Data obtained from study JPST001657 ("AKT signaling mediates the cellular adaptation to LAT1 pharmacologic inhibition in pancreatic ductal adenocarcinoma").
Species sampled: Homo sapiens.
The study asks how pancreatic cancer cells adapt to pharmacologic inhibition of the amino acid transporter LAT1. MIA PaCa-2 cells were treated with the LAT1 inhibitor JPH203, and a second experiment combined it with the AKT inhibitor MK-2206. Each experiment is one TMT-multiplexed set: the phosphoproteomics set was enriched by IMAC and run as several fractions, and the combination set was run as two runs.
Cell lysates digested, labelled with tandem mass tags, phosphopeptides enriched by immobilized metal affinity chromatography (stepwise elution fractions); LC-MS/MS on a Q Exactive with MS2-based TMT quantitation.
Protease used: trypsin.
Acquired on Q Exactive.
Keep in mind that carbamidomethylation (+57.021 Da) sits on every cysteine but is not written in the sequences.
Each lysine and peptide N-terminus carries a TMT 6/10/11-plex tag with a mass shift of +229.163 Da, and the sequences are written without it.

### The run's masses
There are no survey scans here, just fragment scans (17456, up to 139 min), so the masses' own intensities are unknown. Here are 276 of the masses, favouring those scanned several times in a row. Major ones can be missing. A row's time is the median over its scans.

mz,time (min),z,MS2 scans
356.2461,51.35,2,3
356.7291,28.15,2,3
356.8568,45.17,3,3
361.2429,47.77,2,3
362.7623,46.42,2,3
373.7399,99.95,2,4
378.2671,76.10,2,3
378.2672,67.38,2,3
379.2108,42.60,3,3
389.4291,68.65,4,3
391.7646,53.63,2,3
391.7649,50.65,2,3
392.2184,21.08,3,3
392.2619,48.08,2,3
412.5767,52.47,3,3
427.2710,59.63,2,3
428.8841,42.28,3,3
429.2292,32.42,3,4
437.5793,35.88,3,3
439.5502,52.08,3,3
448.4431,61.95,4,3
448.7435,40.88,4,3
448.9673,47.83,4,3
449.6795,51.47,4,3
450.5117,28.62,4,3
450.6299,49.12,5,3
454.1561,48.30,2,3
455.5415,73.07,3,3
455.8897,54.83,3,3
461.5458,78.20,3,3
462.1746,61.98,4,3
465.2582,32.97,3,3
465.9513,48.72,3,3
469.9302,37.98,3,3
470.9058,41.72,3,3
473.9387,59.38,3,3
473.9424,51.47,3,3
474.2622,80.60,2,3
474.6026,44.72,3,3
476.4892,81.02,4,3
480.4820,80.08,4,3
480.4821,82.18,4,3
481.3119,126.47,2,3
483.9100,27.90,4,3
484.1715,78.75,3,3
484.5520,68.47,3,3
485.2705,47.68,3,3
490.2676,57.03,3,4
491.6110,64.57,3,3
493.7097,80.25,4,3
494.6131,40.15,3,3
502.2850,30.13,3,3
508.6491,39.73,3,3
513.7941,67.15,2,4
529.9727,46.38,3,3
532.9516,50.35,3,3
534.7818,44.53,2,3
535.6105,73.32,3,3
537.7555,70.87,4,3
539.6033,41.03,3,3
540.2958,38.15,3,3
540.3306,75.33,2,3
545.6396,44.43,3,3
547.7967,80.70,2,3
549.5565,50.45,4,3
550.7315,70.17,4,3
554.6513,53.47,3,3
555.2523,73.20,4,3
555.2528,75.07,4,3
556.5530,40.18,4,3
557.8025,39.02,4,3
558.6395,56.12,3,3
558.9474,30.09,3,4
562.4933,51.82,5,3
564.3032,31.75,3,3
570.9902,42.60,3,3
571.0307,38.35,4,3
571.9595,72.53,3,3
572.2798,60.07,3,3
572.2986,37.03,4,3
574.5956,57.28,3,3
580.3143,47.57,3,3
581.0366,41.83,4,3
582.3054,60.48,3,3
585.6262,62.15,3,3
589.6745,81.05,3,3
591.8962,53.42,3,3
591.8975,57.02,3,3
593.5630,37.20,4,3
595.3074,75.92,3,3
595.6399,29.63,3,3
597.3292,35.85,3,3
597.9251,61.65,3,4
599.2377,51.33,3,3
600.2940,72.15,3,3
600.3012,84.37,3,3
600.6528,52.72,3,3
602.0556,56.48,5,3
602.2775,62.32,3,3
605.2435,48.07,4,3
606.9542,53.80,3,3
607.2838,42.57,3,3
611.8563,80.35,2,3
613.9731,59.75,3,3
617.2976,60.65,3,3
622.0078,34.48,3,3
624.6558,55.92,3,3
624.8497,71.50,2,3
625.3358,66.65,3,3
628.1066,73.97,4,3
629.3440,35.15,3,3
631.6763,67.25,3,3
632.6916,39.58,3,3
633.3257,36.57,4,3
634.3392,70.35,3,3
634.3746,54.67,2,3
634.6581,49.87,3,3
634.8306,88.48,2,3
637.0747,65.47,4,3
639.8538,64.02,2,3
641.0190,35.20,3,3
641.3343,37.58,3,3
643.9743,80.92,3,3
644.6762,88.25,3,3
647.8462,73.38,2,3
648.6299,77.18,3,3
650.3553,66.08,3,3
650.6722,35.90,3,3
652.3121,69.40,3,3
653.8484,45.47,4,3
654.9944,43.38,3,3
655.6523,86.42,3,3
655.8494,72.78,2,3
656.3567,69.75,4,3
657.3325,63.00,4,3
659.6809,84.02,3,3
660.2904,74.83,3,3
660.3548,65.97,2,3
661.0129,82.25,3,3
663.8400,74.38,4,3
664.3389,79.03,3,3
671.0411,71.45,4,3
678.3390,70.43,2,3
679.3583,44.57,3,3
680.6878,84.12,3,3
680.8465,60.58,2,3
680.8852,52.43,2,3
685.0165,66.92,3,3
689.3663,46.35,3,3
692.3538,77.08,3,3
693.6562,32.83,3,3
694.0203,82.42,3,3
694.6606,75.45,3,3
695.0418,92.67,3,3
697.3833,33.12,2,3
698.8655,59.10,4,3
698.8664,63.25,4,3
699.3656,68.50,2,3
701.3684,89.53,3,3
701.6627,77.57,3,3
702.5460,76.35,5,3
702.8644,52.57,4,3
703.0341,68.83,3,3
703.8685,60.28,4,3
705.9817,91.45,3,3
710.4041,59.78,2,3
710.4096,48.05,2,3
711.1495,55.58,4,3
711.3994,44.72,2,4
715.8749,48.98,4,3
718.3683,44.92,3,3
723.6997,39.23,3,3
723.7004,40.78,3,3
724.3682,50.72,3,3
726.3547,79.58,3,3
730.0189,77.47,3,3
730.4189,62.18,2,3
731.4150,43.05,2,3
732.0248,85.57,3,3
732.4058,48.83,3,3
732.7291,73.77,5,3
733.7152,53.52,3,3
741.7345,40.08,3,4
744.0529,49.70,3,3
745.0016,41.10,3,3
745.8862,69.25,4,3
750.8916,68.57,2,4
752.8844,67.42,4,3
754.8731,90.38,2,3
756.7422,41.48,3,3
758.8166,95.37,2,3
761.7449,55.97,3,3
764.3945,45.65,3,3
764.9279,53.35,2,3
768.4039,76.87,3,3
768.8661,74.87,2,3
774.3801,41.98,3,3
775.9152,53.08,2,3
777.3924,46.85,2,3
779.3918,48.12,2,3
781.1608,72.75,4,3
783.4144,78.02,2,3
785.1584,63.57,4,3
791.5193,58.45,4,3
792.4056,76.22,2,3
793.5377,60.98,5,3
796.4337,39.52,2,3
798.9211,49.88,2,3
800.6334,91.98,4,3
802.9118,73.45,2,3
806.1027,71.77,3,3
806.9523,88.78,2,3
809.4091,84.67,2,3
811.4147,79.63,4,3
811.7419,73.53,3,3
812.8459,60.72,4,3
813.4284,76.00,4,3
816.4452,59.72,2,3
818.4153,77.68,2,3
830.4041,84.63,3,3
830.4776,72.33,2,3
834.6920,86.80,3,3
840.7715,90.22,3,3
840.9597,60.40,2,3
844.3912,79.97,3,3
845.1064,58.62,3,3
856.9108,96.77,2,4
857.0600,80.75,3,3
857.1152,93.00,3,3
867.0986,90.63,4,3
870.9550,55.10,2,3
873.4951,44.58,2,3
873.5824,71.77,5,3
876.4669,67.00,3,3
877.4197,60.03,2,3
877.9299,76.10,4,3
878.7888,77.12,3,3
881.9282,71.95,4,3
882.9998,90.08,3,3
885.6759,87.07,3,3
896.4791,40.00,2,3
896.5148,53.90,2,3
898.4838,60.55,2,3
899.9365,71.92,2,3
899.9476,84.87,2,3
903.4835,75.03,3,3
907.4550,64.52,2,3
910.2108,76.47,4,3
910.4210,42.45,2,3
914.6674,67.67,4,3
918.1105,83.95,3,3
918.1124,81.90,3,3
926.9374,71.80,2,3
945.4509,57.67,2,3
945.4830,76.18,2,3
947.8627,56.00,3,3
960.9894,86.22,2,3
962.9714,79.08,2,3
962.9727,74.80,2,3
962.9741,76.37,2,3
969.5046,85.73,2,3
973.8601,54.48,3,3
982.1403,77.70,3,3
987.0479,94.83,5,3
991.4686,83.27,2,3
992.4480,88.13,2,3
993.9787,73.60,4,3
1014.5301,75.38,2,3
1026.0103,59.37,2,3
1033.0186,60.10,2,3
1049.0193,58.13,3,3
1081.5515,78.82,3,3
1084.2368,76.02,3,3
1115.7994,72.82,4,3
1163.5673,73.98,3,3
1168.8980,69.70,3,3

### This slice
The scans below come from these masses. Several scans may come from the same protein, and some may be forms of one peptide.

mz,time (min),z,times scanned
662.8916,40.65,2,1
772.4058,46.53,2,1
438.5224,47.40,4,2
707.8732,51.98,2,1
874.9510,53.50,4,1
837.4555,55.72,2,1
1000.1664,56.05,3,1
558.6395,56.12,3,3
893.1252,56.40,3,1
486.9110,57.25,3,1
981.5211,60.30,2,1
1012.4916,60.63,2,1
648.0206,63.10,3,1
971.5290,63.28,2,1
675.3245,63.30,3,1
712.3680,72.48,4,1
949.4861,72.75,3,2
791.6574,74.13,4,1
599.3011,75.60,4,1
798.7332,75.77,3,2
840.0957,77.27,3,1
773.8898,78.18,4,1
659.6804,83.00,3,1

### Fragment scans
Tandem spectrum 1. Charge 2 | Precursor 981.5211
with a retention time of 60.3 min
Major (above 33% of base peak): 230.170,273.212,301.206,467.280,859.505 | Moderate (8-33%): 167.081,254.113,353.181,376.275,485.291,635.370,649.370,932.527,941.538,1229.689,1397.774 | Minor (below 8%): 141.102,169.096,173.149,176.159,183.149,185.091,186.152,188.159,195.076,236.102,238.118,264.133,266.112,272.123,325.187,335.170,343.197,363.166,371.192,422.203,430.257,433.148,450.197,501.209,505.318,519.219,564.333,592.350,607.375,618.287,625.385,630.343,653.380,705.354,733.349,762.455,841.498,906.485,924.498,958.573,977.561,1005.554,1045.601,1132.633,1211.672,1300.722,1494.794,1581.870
Marked peaks:
y1	376.275
y2	505.318
y3	592.350
y4	649.370
y5	762.455
y6	859.505
y7	958.573
y8	1045.601
y9	1132.633
y10	1229.689
y11	1300.722
y12	1397.774
b1	301.206
b5	733.349
y6-H2O	841.498
y7-NH3	941.538
y10-H2O	1211.672
b3-H3PO4	467.280
b4-H3PO4	564.333
b5-H3PO4	635.370
b8-H3PO4	906.485
b9-H3PO4	1005.554
a1	273.212
a5	705.354
precursor-H3PO4++	932.527
int(PA-CO)	141.102
int(PS-H2O)	167.081
int(PA)	169.096
int(PS)	185.091
int(PSS-H2O)	254.113
int(PSS)	272.123
int(PAPS)	353.181
int(PSSV)	371.192
int(PS[Phospho]PA)	433.148
whole tag	230.170
Suggested sequence: APS[Phospho]PAPSSVPLGSEK
Reliability: 99%
Other contenders: n/a

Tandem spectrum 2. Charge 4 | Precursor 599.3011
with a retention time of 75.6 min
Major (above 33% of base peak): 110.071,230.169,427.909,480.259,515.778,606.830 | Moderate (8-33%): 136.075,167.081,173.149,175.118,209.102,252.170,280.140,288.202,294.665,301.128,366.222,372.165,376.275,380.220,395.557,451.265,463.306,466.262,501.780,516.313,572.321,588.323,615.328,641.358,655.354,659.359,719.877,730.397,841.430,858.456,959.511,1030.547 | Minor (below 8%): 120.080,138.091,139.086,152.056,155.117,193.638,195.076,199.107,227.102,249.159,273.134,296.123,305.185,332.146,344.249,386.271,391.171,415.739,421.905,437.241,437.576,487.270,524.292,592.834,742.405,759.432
Marked peaks:
y1	175.118
y2	288.202
y3	451.265
y4	588.323
y4++	294.665
y5	659.359
y6	730.397
y7	858.456
b1	386.271
b1++	193.638
b4	759.432
b4++	380.220
b5++	415.739
b6	959.511
b6++	480.259
b7	1030.547
b7++	515.778
b8++	572.321
y7-NH3	841.430
b2-NH3	516.313
b4-NH3	742.405
b9-H3PO4++	606.830
b10-H3PO4++	655.354
b11-H3PO4++	719.877
int(PE-CO)	199.107
int(AH)	209.102
int(PE)	227.102
int(HY-CO)	273.134
int(AAH)	280.140
int(HY)	301.128
int(AHY)	372.165
imm. H	110.071
imm. F	120.080
imm. Y	136.075
whole tag	230.169
Suggested sequence: RFPEAEALS[Phospho]PEQAAHYLR
Reliability: 99%
Other contenders: n/a

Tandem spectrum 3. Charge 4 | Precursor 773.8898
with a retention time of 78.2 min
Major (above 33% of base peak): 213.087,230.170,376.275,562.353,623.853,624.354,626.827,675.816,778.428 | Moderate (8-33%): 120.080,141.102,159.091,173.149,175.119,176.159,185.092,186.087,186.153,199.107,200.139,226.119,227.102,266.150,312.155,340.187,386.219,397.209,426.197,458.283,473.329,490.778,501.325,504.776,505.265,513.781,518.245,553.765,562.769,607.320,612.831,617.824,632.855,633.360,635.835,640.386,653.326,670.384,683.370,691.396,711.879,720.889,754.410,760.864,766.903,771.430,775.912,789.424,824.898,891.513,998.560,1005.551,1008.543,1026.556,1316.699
Marked peaks:
y1	376.275
y2	562.353
y3	691.396
y4	778.428
y5	891.513
y6	1005.551
y9	1316.699
b8++	562.769
b10++	675.816
b12++	760.864
b13++	824.898
b4-H2O	670.384
b5-H3PO4	771.430
b5-H3PO4++	386.219
b5-H2O++	426.197
b7-H2O++	518.245
b8-H3PO4	1026.556
b8-H3PO4++	513.781
b8-H2O++	553.765
b10-H3PO4++	626.827
b11-H3PO4++	683.370
b12-H3PO4++	711.879
b13-H3PO4++	775.912
int(PS)	185.092
int(GQ)	186.087
int(PE-CO)	199.107
int(PD)	213.087
int(QP)	226.119
int(PE)	227.102
int(PDV)	312.155
int(PEL)	340.187
int(PELG)	397.209
int(PELGQQ)	653.326
imm. W	159.091
whole tag	230.170
Suggested sequence: RQSST[Phospho]PSAPELGQQPDVNISEWK
Reliability: 70%
Other contenders: RQSS[Phospho]TPSAPELGQQPDVNISEWK [20%]; RQS[Phospho]STPSAPELGQQPDVNISEWK [5%]
The doubt is over which residue is modified.

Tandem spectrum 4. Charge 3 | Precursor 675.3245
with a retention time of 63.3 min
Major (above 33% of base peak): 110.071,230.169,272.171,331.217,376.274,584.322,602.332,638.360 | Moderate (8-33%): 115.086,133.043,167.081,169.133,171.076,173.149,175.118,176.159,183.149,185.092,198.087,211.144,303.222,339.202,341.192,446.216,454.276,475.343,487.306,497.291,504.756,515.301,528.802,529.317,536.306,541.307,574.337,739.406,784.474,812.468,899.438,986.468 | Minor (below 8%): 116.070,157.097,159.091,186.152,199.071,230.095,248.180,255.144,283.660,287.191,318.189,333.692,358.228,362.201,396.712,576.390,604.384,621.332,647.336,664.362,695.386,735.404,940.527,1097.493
Marked peaks:
y1	175.118
y2	272.171
b1	331.217
b3	515.301
b4	602.332
b6	812.468
b7	940.527
y2-NH3	255.144
y3-H3PO4	341.192
y4-H3PO4	454.276
y5-H3PO4	541.307
y6-H3PO4	638.360
y7-H3PO4	739.406
y8-H3PO4	899.438
y9-H3PO4	986.468
b3-H2O	497.291
b4-H2O	584.322
a1	303.222
a3	487.306
a4	574.337
a6	784.474
int(PS-CO)	157.097
int(PS-H2O)	167.081
int(PL-CO)	183.149
int(PS)	185.092
int(PL)	211.144
int(PLQ)	339.202
imm. C(cam)	133.043
whole tag	230.169
Suggested sequence: TPSSPLQSCTPSLS[Phospho]PR
Reliability: 90%
Other contenders: n/a

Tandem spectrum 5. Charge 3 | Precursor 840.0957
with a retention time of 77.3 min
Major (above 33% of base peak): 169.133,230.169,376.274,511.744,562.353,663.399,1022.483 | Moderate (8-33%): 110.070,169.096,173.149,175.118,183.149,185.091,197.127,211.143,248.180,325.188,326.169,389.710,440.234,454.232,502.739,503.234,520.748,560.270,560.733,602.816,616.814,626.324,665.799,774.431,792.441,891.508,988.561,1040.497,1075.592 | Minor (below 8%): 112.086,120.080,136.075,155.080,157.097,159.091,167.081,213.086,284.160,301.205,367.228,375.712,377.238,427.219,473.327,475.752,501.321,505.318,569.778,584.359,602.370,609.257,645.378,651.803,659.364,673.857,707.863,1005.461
Marked peaks:
y1	376.274
y2	562.353
y3	663.399
y4	792.441
y5	891.508
y6	988.561
y7	1075.592
b1	367.228
b7++	560.733
b8++	609.257
b9++	665.799
y4-H2O	774.431
b2-H2O	505.318
b4-H3PO4++	325.188
b5-H3PO4++	389.710
b6-H3PO4++	454.232
b7-H3PO4	1022.483
b7-H3PO4++	511.744
b8-H3PO4++	560.270
b9-H3PO4++	616.814
int(SP-CO)	157.097
int(SP-H2O)	167.081
int(PV-CO)	169.133
int(PL-CO)	183.149
int(SP)	185.091
int(PV)	197.127
int(PL)	211.143
int(DP)	213.086
int(SPV)	284.160
int(DPL)	326.169
int(PVET)	427.219
imm. H	110.070
imm. R-NH3	112.086
imm. W	159.091
whole tag	230.169
Suggested sequence: HRGS[Phospho]EEDPLLSPVETWK
Reliability: 99%
Other contenders: n/a

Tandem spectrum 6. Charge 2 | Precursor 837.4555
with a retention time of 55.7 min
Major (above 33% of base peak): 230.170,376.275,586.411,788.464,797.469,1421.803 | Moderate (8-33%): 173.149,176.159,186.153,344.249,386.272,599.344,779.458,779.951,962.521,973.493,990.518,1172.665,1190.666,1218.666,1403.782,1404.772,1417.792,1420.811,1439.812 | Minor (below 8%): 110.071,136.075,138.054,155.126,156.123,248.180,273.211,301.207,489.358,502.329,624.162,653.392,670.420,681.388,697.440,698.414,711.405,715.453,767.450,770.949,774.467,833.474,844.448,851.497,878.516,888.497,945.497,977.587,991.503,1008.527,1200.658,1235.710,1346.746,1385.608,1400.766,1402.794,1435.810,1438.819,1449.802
Marked peaks:
y1	376.275
y2	489.358
y3	586.411
y4	715.453
y5	878.516
y6	977.587
b1	386.272
y4-H2O	697.440
y9-H3PO4	1190.666
b4-H3PO4	599.344
b5-H3PO4	698.414
b7-H3PO4	990.518
b9-H3PO4	1200.658
a3	502.329
precursor-H3PO4++	788.464
imm. Y	136.075
whole tag	230.170
Suggested sequence: RSGS[Phospho]VYEPLK
Reliability: 75%
Other contenders: RS[Phospho]GSVYEPLK [20%]
The doubt is over which residue is modified.

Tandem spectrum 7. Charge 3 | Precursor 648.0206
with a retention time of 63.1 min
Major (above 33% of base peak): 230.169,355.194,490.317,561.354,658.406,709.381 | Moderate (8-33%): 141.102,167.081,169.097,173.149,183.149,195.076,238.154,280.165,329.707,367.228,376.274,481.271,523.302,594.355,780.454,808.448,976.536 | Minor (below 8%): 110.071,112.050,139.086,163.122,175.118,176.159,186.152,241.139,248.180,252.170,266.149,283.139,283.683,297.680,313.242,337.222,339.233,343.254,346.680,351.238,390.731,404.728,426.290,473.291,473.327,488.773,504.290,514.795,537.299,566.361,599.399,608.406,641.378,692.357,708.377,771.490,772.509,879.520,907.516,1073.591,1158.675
Marked peaks:
y1	376.274
y2	490.317
y3	561.354
y4	658.406
y4++	329.707
y5	771.490
b1	367.228
b2	481.271
b2++	241.139
b3	594.355
b3++	297.680
b4	709.381
b4++	355.194
b5	808.448
b5++	404.728
b6	907.516
y2-NH3	473.291
y4-NH3	641.378
b4-NH3	692.357
b4-NH3++	346.680
b7-H3PO4	976.536
b7-H3PO4++	488.773
b8-H3PO4	1073.591
b8-H3PO4++	537.299
a1	339.233
a3	566.361
a5	780.454
a6	879.520
int(PA-CO)	141.102
int(PA)	169.097
int(PAN)	283.139
imm. H	110.071
whole tag	230.169
Suggested sequence: HNLDVVS[Phospho]PIPANK
Reliability: 99%
Other contenders: n/a

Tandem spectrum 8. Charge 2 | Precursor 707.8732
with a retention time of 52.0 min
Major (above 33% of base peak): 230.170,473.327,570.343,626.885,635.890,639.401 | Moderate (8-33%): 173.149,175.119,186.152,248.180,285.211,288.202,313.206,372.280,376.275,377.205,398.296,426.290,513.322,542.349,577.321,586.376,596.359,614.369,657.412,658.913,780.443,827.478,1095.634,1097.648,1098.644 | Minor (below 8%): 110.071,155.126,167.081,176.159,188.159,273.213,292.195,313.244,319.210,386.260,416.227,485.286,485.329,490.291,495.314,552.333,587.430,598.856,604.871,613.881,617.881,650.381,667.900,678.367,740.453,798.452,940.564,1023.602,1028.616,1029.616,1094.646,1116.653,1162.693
Marked peaks:
y1	376.275
y2	473.327
b1	377.205
b2	490.291
b3	577.321
b4	678.367
y3-H3PO4	542.349
y4-H3PO4	639.401
y5-H3PO4	740.453
y6-H3PO4	827.478
y7-H3PO4	940.564
b2-CH4SO	426.290
b3-CH4SO	513.322
b4-CH4SO	614.369
whole tag	230.170
Suggested sequence: M[Oxidation]ISTPS[Phospho]PK
Reliability: 90%
Other contenders: M[Oxidation]IST[Phospho]PSPK [10%]
The doubt is over which residue is modified.

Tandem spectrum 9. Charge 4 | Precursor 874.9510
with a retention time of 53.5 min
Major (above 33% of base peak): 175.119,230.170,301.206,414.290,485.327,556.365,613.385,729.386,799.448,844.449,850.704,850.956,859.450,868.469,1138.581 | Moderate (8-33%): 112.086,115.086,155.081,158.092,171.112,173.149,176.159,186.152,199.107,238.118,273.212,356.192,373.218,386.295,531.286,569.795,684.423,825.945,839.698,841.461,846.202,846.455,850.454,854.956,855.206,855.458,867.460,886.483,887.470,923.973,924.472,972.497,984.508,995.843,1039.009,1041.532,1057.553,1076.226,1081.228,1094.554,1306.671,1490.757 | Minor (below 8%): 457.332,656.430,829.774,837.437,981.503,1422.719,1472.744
Marked peaks:
y1	175.119
y3	373.218
y5	531.286
y7	729.386
y10	984.508
y11	1041.532
y12	1138.581
y12++	569.795
y14	1306.671
y16	1490.757
y18++	859.450
y19++	923.973
b1	301.206
b2	414.290
b3	485.327
b4	556.365
b5	613.385
b6	684.423
b7	799.448
b8	886.483
y1-NH3	158.092
y3-NH3	356.192
y16-H2O	1472.744
b8-H2O	868.469
b13-H3PO4++	841.461
a1	273.212
a2	386.295
a3	457.332
a6	656.430
precursor-H3PO4++++	850.454
int(PG)	155.081
int(TP-CO)	171.112
int(TP)	199.107
imm. R-NH3	112.086
whole tag	230.170
precursor-H3PO4++++ 13C	850.704
precursor-H3PO4++++ 13C2	850.956
y19++ 13C	924.472
Suggested sequence: ALAAGADSPKT[Phospho]EEARPSPAPGPGTPTGTPTR
Reliability: 50%
Other contenders: ALAAGADS[Phospho]PKTEEARPSPAPGPGTPTGTPTR [45%]
The doubt is over which residue is modified.

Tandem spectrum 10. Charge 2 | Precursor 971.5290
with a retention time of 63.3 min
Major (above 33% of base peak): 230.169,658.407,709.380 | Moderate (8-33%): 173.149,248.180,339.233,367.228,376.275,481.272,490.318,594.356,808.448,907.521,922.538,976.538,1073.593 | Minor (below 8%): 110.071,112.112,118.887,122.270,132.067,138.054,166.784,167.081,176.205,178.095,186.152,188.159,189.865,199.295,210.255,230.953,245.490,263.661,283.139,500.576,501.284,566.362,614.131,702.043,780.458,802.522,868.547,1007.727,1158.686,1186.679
Same neutral mass as scan 7, at another charge and at about the same time. Recurring here: that scan's b2, b3, b4, b5, b6, y1, y2 and y4.
Marked peaks:
y1	376.275
y2	490.318
y4	658.407
y6	868.547
b1	367.228
b2	481.272
b3	594.356
b4	709.380
b5	808.448
b6	907.521
b7-H3PO4	976.538
b8-H3PO4	1073.593
b9-H3PO4	1186.679
a1	339.233
a3	566.362
a5	780.458
precursor-H3PO4++	922.538
int(PAN)	283.139
imm. H	110.071
whole tag	230.169
Suggested sequence: HNLDVVS[Phospho]PIPANK
Reliability: 99%
Other contenders: n/a

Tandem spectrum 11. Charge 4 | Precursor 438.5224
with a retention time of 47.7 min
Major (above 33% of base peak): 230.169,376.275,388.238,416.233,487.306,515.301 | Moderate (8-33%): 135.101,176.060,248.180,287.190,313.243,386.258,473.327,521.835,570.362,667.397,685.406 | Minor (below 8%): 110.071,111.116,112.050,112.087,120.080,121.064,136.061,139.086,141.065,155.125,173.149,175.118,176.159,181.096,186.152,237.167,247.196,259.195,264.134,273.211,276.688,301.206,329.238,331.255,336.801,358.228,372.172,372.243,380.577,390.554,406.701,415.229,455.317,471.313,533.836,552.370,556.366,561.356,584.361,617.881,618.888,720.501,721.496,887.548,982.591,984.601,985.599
Marked peaks:
y1	376.275
y2	473.327
y2++	237.167
y3	556.366
y4	685.406
y5++	521.835
y6++	570.362
y6+++	380.577
y7++	618.888
b1	287.190
b2	416.233
b3	515.301
b6++	533.836
y2-H2O	455.317
y4-H2O	667.397
y6-H2O++	561.356
a1	259.195
a2	388.238
a3	487.306
precursor+++	584.361
int(T[Dehydrated]P)	181.096
int(PPK)	552.370
whole tag	230.169
Suggested sequence: GEVPPKET[Dehydrated]PK
Reliability: 90%
Other contenders: n/a

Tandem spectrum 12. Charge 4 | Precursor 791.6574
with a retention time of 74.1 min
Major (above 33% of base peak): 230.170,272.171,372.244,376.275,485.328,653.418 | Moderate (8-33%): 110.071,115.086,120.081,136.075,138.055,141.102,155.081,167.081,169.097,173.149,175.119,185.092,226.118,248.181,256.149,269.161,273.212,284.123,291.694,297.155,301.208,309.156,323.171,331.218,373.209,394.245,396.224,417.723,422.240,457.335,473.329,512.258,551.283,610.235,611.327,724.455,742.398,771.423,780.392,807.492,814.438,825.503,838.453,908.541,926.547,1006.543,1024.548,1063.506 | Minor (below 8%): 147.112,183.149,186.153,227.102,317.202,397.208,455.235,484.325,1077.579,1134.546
Marked peaks:
y1	175.119
y2	272.171
y6	610.235
b1	301.208
b2	372.244
b3	485.328
b5	653.418
b6	724.455
b7	825.503
b8	926.547
y5-H3PO4	455.235
y6-H3PO4	512.258
y7-H3PO4	611.327
y10-H3PO4	838.453
y12-H3PO4	1006.543
y13-H3PO4	1077.579
b7-H2O	807.492
b8-H2O	908.541
a1	273.212
a3	457.335
int(PA-CO)	141.102
int(PG)	155.081
int(PA)	169.097
int(AGP)	226.118
int(PAD)	284.123
int(AGPA)	297.155
int(PGPG)	309.156
int(PAGAV)	396.224
int(PGLE)	397.208
int(PGPGL)	422.240
int(PGPGLE)	551.283
whole tag	230.170
Suggested sequence: AALPAATTPGPGLETAGPADAPAGAVVGGGS[Phospho]PR
Reliability: 90%
Other contenders: n/a

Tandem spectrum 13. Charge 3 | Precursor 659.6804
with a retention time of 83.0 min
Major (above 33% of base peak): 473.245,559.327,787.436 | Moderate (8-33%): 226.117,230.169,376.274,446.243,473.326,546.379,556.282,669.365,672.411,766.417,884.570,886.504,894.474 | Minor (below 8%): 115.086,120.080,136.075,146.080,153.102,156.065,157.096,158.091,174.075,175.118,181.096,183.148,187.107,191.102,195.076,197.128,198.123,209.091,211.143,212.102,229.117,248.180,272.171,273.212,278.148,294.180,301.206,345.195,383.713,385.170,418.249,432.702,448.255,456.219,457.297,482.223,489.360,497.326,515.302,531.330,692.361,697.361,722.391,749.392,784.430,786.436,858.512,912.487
Marked peaks:
y1	175.118
y4	473.245
y7++	432.702
b1	345.195
b2	446.243
b3	559.327
b4	672.411
b5	787.436
b6	886.504
y1-NH3	158.091
y4-NH3	456.219
y5-H3PO4	556.282
y6-H3PO4	669.365
y7-H3PO4	766.417
y7-H3PO4++	383.713
y9-H3PO4	894.474
a2	418.249
a3	531.330
a6	858.512
int(VG)	157.096
int(PL-CO)	183.148
int(PL)	211.143
int(PN)	212.102
int(GAP)	226.117
int(ID)	229.117
whole tag	230.169
Suggested sequence: DTIIDVVGAPLT[Phospho]PNSR
Reliability: 99%
Other contenders: n/a

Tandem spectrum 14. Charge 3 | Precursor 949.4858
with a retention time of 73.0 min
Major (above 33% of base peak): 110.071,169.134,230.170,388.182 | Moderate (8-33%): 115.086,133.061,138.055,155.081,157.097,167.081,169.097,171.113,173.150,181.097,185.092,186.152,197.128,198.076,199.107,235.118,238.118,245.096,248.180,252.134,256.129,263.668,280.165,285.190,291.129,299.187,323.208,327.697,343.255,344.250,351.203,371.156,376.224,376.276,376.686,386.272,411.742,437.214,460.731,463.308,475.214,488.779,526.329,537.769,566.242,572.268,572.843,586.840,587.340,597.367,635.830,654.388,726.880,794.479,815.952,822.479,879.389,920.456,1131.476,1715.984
Marked peaks:
y1	133.061
y3	291.129
y4	388.182
y5	475.214
y6	572.268
b1	386.272
b5++	376.686
b7	920.456
b7++	460.731
b9++	537.769
b11++	635.830
y4-NH3	371.156
b3-H3PO4	526.329
b3-H3PO4++	263.668
b4-H3PO4	597.367
b4-H3PO4++	299.187
b5-H3PO4	654.388
b5-H3PO4++	327.697
b6-H3PO4++	376.224
b7-H3PO4	822.479
b7-H3PO4++	411.742
b9-H3PO4++	488.779
b11-H3PO4++	586.840
b13-H2O++	726.880
int(GP)	155.081
int(PS-CO)	157.097
int(PS-H2O)	167.081
int(PA)	169.097
int(PV-CO)	169.134
int(GL)	171.113
int(PT-H2O)	181.097
int(PS)	185.092
int(PV)	197.128
int(PT)	199.107
int(HP)	235.118
int(PTG-H2O)	238.118
int(PGP)	252.134
int(PTG)	256.129
int(PGPV)	351.203
int(EGLH)	437.214
imm. H	110.071
whole tag	230.170
b11-H3PO4++ 13C	587.340
Suggested sequence: RAS[Phospho]AGPAPGPVVTAEGLHPSLPSPTGN
Reliability: 99%
Other contenders: n/a

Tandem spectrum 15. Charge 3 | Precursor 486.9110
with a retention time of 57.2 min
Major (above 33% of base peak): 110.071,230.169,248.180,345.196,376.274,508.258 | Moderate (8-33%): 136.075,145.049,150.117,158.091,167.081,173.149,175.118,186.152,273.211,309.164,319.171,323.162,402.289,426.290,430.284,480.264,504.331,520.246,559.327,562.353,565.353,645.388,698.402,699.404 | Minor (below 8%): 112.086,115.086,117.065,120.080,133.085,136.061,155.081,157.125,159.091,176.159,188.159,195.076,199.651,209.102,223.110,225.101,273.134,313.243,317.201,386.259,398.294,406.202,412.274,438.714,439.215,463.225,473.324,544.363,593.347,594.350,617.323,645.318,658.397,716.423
Marked peaks:
y1	376.274
y2	562.353
b1	345.196
b2	508.258
b3	645.318
b3++	323.162
y3-H3PO4	645.388
y4-H3PO4	716.423
a1	317.201
a2	480.264
a3	617.323
int(HA)	209.102
imm. H	110.071
imm. Y	136.075
imm. W	159.091
whole tag	230.169
Suggested sequence: DYHAT[Phospho]WK
Reliability: 98%
Other contenders: n/a

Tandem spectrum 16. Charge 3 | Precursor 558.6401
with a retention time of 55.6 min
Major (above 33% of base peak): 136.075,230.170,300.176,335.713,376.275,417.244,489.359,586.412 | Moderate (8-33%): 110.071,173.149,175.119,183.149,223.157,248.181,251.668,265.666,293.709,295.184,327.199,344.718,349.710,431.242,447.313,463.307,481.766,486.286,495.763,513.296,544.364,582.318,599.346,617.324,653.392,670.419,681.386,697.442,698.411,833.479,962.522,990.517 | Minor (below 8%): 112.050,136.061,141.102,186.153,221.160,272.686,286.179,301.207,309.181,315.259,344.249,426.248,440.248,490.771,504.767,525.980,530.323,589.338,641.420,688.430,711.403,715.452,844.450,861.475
Marked peaks:
y1	376.275
y2	489.359
y3	586.412
y3++	293.709
y4	715.452
b3	530.323
b3++	265.666
y4-H2O	697.442
b3-NH3	513.296
b4-H3PO4	599.346
b4-H3PO4++	300.176
b5-H3PO4	698.411
b5-H3PO4++	349.710
b6-H3PO4	861.475
b6-H3PO4++	431.242
b7-H3PO4	990.517
b7-H3PO4++	495.763
precursor-H3PO4+++	525.980
imm. Y	136.075
whole tag	230.170
Suggested sequence: RSGS[Phospho]VYEPLK
Reliability: 99%
Other contenders: n/a

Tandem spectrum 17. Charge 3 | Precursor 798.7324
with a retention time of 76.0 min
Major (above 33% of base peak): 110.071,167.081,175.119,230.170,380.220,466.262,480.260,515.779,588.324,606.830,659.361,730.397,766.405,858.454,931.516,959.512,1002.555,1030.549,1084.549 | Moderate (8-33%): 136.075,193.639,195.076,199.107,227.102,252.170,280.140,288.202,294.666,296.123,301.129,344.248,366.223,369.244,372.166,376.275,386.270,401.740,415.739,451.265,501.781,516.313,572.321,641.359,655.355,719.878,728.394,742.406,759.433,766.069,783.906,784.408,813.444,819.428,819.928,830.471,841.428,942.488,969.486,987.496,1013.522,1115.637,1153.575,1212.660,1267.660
The same neutral mass as scan 2, in a different charge state and at about the same time. Shared peaks include scan 2's y1, y2, y3, y4, y4++, y5, y6 and y7.
Marked peaks:
y1	175.119
y2	288.202
y3	451.265
y4	588.324
y4++	294.666
y5	659.361
y6	730.397
y7	858.454
y8	987.496
y9	1084.549
b1	386.270
b1++	193.639
b4	759.433
b4++	380.220
b5	830.471
b5++	415.739
b6	959.512
b6++	480.260
b7	1030.549
b7++	515.779
b8++	572.321
y7-NH3	841.428
y8-H2O	969.486
y10-H3PO4	1153.575
b2-NH3	516.313
b4-NH3	742.406
b5-NH3	813.444
b6-NH3	942.488
b7-NH3	1013.522
b9-H3PO4	1212.660
b9-H3PO4++	606.830
b10-H3PO4++	655.355
b11-H3PO4++	719.878
b12-H3PO4++	783.906
b13-H3PO4++	819.428
a6	931.516
a7	1002.555
precursor-H3PO4+++	766.069
int(PE-CO)	199.107
int(PE)	227.102
int(AAH)	280.140
int(HY)	301.129
int(AHY)	372.166
imm. H	110.071
imm. Y	136.075
whole tag	230.170
precursor-H3PO4+++ 13C	766.405
b12-H3PO4++ 13C	784.408
b13-H3PO4++ 13C	819.928
Suggested sequence: RFPEAEALS[Phospho]PEQAAHYLR
Reliability: 99%
Other contenders: n/a

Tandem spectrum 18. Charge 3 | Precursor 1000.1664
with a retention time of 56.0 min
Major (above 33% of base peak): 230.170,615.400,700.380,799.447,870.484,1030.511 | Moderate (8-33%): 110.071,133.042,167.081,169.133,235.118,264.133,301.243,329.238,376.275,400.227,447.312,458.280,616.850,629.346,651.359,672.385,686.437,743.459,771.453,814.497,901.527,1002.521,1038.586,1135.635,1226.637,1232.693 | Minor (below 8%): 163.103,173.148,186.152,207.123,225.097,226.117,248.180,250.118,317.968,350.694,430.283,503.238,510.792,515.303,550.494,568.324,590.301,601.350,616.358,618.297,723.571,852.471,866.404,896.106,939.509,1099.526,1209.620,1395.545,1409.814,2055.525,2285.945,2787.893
Marked peaks:
y1	376.275
y2	447.312
y4	615.400
y5	686.437
y6	743.459
y7	814.497
y8	901.527
y9	1038.586
y10	1135.635
y10++	568.324
y11	1232.693
y11++	616.850
b1	329.238
b2	458.280
b3	515.303
b4	629.346
b5	700.380
b6	799.447
b7	870.484
b8	1030.511
b10	1226.637
y9-H2O++	510.792
y12-H3PO4++	651.359
b7-H2O	852.471
b10-NH3	1209.620
a1	301.243
a2	430.283
a4	601.350
a5	672.385
a6	771.453
a8	1002.521
int(PH-CO)	207.123
int(HS)	225.097
int(GAP)	226.117
int(PH)	235.118
imm. H	110.071
imm. C(cam)	133.042
whole tag	230.170
Suggested sequence: VEGNAVACPVSSAQS[Phospho]PPHSAGAPAAK
Reliability: 95%
Other contenders: n/a

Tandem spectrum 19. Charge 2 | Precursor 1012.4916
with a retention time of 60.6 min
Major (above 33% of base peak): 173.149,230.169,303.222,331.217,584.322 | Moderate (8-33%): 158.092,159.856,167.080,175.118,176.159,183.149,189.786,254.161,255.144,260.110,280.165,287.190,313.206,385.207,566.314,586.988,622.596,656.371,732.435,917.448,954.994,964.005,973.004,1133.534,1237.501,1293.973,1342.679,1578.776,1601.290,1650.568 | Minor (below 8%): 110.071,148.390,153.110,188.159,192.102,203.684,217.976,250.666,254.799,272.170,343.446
The same neutral mass as scan 4, in a different charge state, but 3 min earlier. A modification may sit on another residue here, which would move the fragments between the two sites. Recurring here: that scan's b1, y1 and y2.
Marked peaks:
y1	175.118
y2	272.170
y6	656.371
y8	917.448
y12	1342.679
b1	331.217
y1-NH3	158.092
y2-H2O	254.161
y2-NH3	255.144
b4-H3PO4	584.322
a1	303.222
int(PSLS)	385.207
whole tag	230.169
Suggested sequence: TPSS[Phospho]PLQSCTPSLSPR
Reliability: 80%
Other contenders: TPS[Phospho]SPLQSCTPSLSPR [10%]
The doubt is over which residue is modified.

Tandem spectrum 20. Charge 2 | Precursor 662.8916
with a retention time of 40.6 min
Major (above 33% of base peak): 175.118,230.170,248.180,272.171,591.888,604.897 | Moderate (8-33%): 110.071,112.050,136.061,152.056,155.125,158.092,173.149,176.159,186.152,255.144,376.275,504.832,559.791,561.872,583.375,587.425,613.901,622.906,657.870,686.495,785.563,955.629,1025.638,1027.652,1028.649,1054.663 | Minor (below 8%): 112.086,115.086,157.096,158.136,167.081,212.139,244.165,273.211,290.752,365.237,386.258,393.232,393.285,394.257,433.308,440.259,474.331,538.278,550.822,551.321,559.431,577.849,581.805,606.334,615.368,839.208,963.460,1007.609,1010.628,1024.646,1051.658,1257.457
Marked peaks:
y1	175.118
y2	272.171
b1	587.425
b2	686.495
b3	785.563
y1-NH3	158.092
y2-NH3	255.144
b5-H3PO4	955.629
a1	559.431
precursor-H3PO4++	613.901
imm. R-NH3	112.086
whole tag	230.170
Suggested sequence: KVVTS[Phospho]PR
Reliability: 90%
Other contenders: n/a

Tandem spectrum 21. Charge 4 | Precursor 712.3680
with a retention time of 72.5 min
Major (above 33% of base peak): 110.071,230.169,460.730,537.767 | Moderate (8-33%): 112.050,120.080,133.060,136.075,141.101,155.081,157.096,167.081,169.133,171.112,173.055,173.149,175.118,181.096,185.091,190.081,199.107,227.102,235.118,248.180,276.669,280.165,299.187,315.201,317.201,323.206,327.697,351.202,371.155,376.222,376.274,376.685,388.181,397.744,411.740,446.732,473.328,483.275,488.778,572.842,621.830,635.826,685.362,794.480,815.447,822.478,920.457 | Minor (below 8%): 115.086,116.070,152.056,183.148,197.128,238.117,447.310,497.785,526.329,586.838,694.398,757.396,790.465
The same neutral mass as scan 14, in a different charge state. Shared peaks include scan 14's b5++, b7, b7++, b9++, b11++, y1 and y4.
Marked peaks:
y1	133.060
y2	190.081
y4	388.181
b5++	376.685
b7	920.457
b7++	460.730
b9++	537.767
b11++	635.826
y2-NH3	173.055
y4-NH3	371.155
b3-H3PO4	526.329
b4-H3PO4++	299.187
b5-H3PO4++	327.697
b6-H3PO4++	376.222
b7-H3PO4	822.478
b7-H3PO4++	411.740
b9-H3PO4++	488.778
b11-H3PO4++	586.838
b16-H3PO4++	815.447
int(GP)	155.081
int(PS-CO)	157.096
int(PS-H2O)	167.081
int(PV-CO)	169.133
int(GL)	171.112
int(PT-H2O)	181.096
int(PS)	185.091
int(PV)	197.128
int(PT)	199.107
int(HP)	235.118
int(PGPV)	351.202
imm. H	110.071
whole tag	230.169
Suggested sequence: RAS[Phospho]AGPAPGPVVTAEGLHPSLPSPTGN
Reliability: 90%
Other contenders: n/a

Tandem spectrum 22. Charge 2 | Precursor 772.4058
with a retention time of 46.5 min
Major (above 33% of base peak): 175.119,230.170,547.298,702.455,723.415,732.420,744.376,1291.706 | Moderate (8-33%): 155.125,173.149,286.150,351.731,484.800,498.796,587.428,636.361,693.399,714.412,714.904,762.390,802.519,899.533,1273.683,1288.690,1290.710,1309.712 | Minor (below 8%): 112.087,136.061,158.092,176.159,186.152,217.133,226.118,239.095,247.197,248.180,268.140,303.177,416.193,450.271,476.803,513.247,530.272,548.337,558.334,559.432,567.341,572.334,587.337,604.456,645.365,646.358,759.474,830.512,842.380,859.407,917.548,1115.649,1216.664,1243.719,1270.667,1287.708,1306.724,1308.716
Marked peaks:
y1	175.119
y2	303.177
y4	547.298
b1	587.428
b2	702.455
b3	759.474
b4	830.512
y1-NH3	158.092
y2-NH3	286.150
y4-NH3	530.272
y7-H3PO4	744.376
y8-H3PO4	859.407
b5-H3PO4	899.533
b5-H3PO4++	450.271
b6-H3PO4++	498.796
b7-H3PO4++	572.334
b8-H3PO4++	636.361
a1	559.432
a4	802.519
precursor-H3PO4++	723.415
imm. R-NH3	112.087
whole tag	230.170
Suggested sequence: KDGAS[Phospho]PFQR
Reliability: 99%
Other contenders: n/a

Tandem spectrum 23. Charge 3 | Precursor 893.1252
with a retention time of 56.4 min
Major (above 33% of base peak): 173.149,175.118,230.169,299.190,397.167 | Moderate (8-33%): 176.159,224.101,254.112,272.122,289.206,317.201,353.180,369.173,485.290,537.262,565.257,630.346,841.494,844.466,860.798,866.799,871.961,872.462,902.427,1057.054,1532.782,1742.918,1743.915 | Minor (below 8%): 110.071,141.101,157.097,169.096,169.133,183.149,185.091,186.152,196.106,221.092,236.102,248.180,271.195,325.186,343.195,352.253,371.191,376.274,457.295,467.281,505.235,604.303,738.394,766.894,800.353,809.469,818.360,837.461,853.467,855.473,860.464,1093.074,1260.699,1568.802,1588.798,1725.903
Marked peaks:
y1	175.118
y4	505.235
y5	604.303
y8	902.427
y9++	630.346
y12	1532.782
y12++	766.894
y14	1742.918
y14++	871.961
y18++	1057.054
b1	397.167
b3	565.257
y14-NH3	1725.903
b3-H3PO4	467.281
b6-H2O	818.360
b7-H3PO4	837.461
a1	369.173
a3	537.262
precursor-H3PO4+++	860.464
int(PSS-H2O)	254.112
int(PSS)	272.122
int(PAPS)	353.180
int(PSSV)	371.191
int(PLGSEK)	841.494
whole tag	230.169
precursor-H3PO4+++ 13C	860.798
y14++ 13C	872.462
y14 13C	1743.915
Suggested sequence: S[Phospho]PAPSSVPLGSEKPSNVSQDR
Reliability: 98%
Other contenders: n/a

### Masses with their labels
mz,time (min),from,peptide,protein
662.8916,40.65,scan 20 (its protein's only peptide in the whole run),KVVTS[Phospho]PR,ATAD5 (rests on one peptide)
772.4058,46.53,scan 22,KDGAS[Phospho]PFQR,KMT2C
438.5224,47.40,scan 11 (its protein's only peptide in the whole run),GEVPPKET[Dehydrated]PK,MARCKSL1 (rests on one peptide)
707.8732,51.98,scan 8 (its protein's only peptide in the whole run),M[Oxidation]ISTPS[Phospho]PK (site uncertain),NCBP3 (rests on one peptide)
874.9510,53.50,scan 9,ALAAGADSPKT[Phospho]EEARPSPAPGPGTPTGTPTR (site uncertain),TBC1D10B
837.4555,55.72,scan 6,RSGS[Phospho]VYEPLK (site uncertain),PHKB (or a close relative)
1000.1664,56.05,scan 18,VEGNAVACPVSSAQS[Phospho]PPHSAGAPAAK,KMT2C
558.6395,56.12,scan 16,RSGS[Phospho]VYEPLK,PHKB (or a close relative)
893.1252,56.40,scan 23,S[Phospho]PAPSSVPLGSEKPSNVSQDR,ANKRD17
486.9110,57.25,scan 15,DYHAT[Phospho]WK,ARHGAP5
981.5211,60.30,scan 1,APS[Phospho]PAPSSVPLGSEK,ANKRD17
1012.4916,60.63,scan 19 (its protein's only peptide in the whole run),TPSS[Phospho]PLQSCTPSLSPR (site uncertain),ACD (rests on one peptide)
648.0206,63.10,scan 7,HNLDVVS[Phospho]PIPANK,ARHGAP5
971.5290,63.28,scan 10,HNLDVVS[Phospho]PIPANK,ARHGAP5
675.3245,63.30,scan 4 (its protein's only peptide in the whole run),TPSSPLQSCTPSLS[Phospho]PR,ACD (rests on one peptide)
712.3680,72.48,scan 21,RAS[Phospho]AGPAPGPVVTAEGLHPSLPSPTGN,TBC1D10B
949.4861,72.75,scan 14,RAS[Phospho]AGPAPGPVVTAEGLHPSLPSPTGN,TBC1D10B
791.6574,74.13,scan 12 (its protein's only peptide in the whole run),AALPAATTPGPGLETAGPADAPAGAVVGGGS[Phospho]PR,DBP (rests on one peptide)
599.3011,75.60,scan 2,RFPEAEALS[Phospho]PEQAAHYLR,ERCC6L
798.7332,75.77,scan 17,RFPEAEALS[Phospho]PEQAAHYLR,ERCC6L
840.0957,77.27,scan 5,HRGS[Phospho]EEDPLLSPVETWK,ARHGAP5
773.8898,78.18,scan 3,RQSST[Phospho]PSAPELGQQPDVNISEWK (site uncertain),PHKB (or a close relative)
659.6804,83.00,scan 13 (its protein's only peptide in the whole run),DTIIDVVGAPLT[Phospho]PNSR,DMAP1 (rests on one peptide)

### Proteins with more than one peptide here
- Scans 1 and 23: 2 peptides of Ankyrin repeat domain-containing protein 17 (ANKRD17, O75179). These scans cover residues 2399-2421 of its 2603 residues.
- Scans 3, 6 and 16: 2 peptides of Isoform 2 of Phosphorylase b kinase regulatory subunit beta (PHKB, Q93100-2). These scans cover residues 17-26 and 691-713 of its 1086 residues. Each could also come from a close relative.
- Scans 5, 7, 10 and 15: 3 peptides of Rho GTPase-activating protein 5 (ARHGAP5, Q13017). These scans cover residues 285-291, 759-771 and 1192-1208 of its 1502 residues.
- Scans 9, 14 and 21: 2 peptides of TBC1 domain family member 10B (TBC1D10B, Q4KMP7). These scans cover residues 125-155 and 685-711 of its 808 residues.
- Scans 18 and 22: 2 peptides of Histone-lysine N-methyltransferase 2C (KMT2C, Q8NEZ4). These scans cover residues 42-50 and 3744-3769 of its 4911 residues.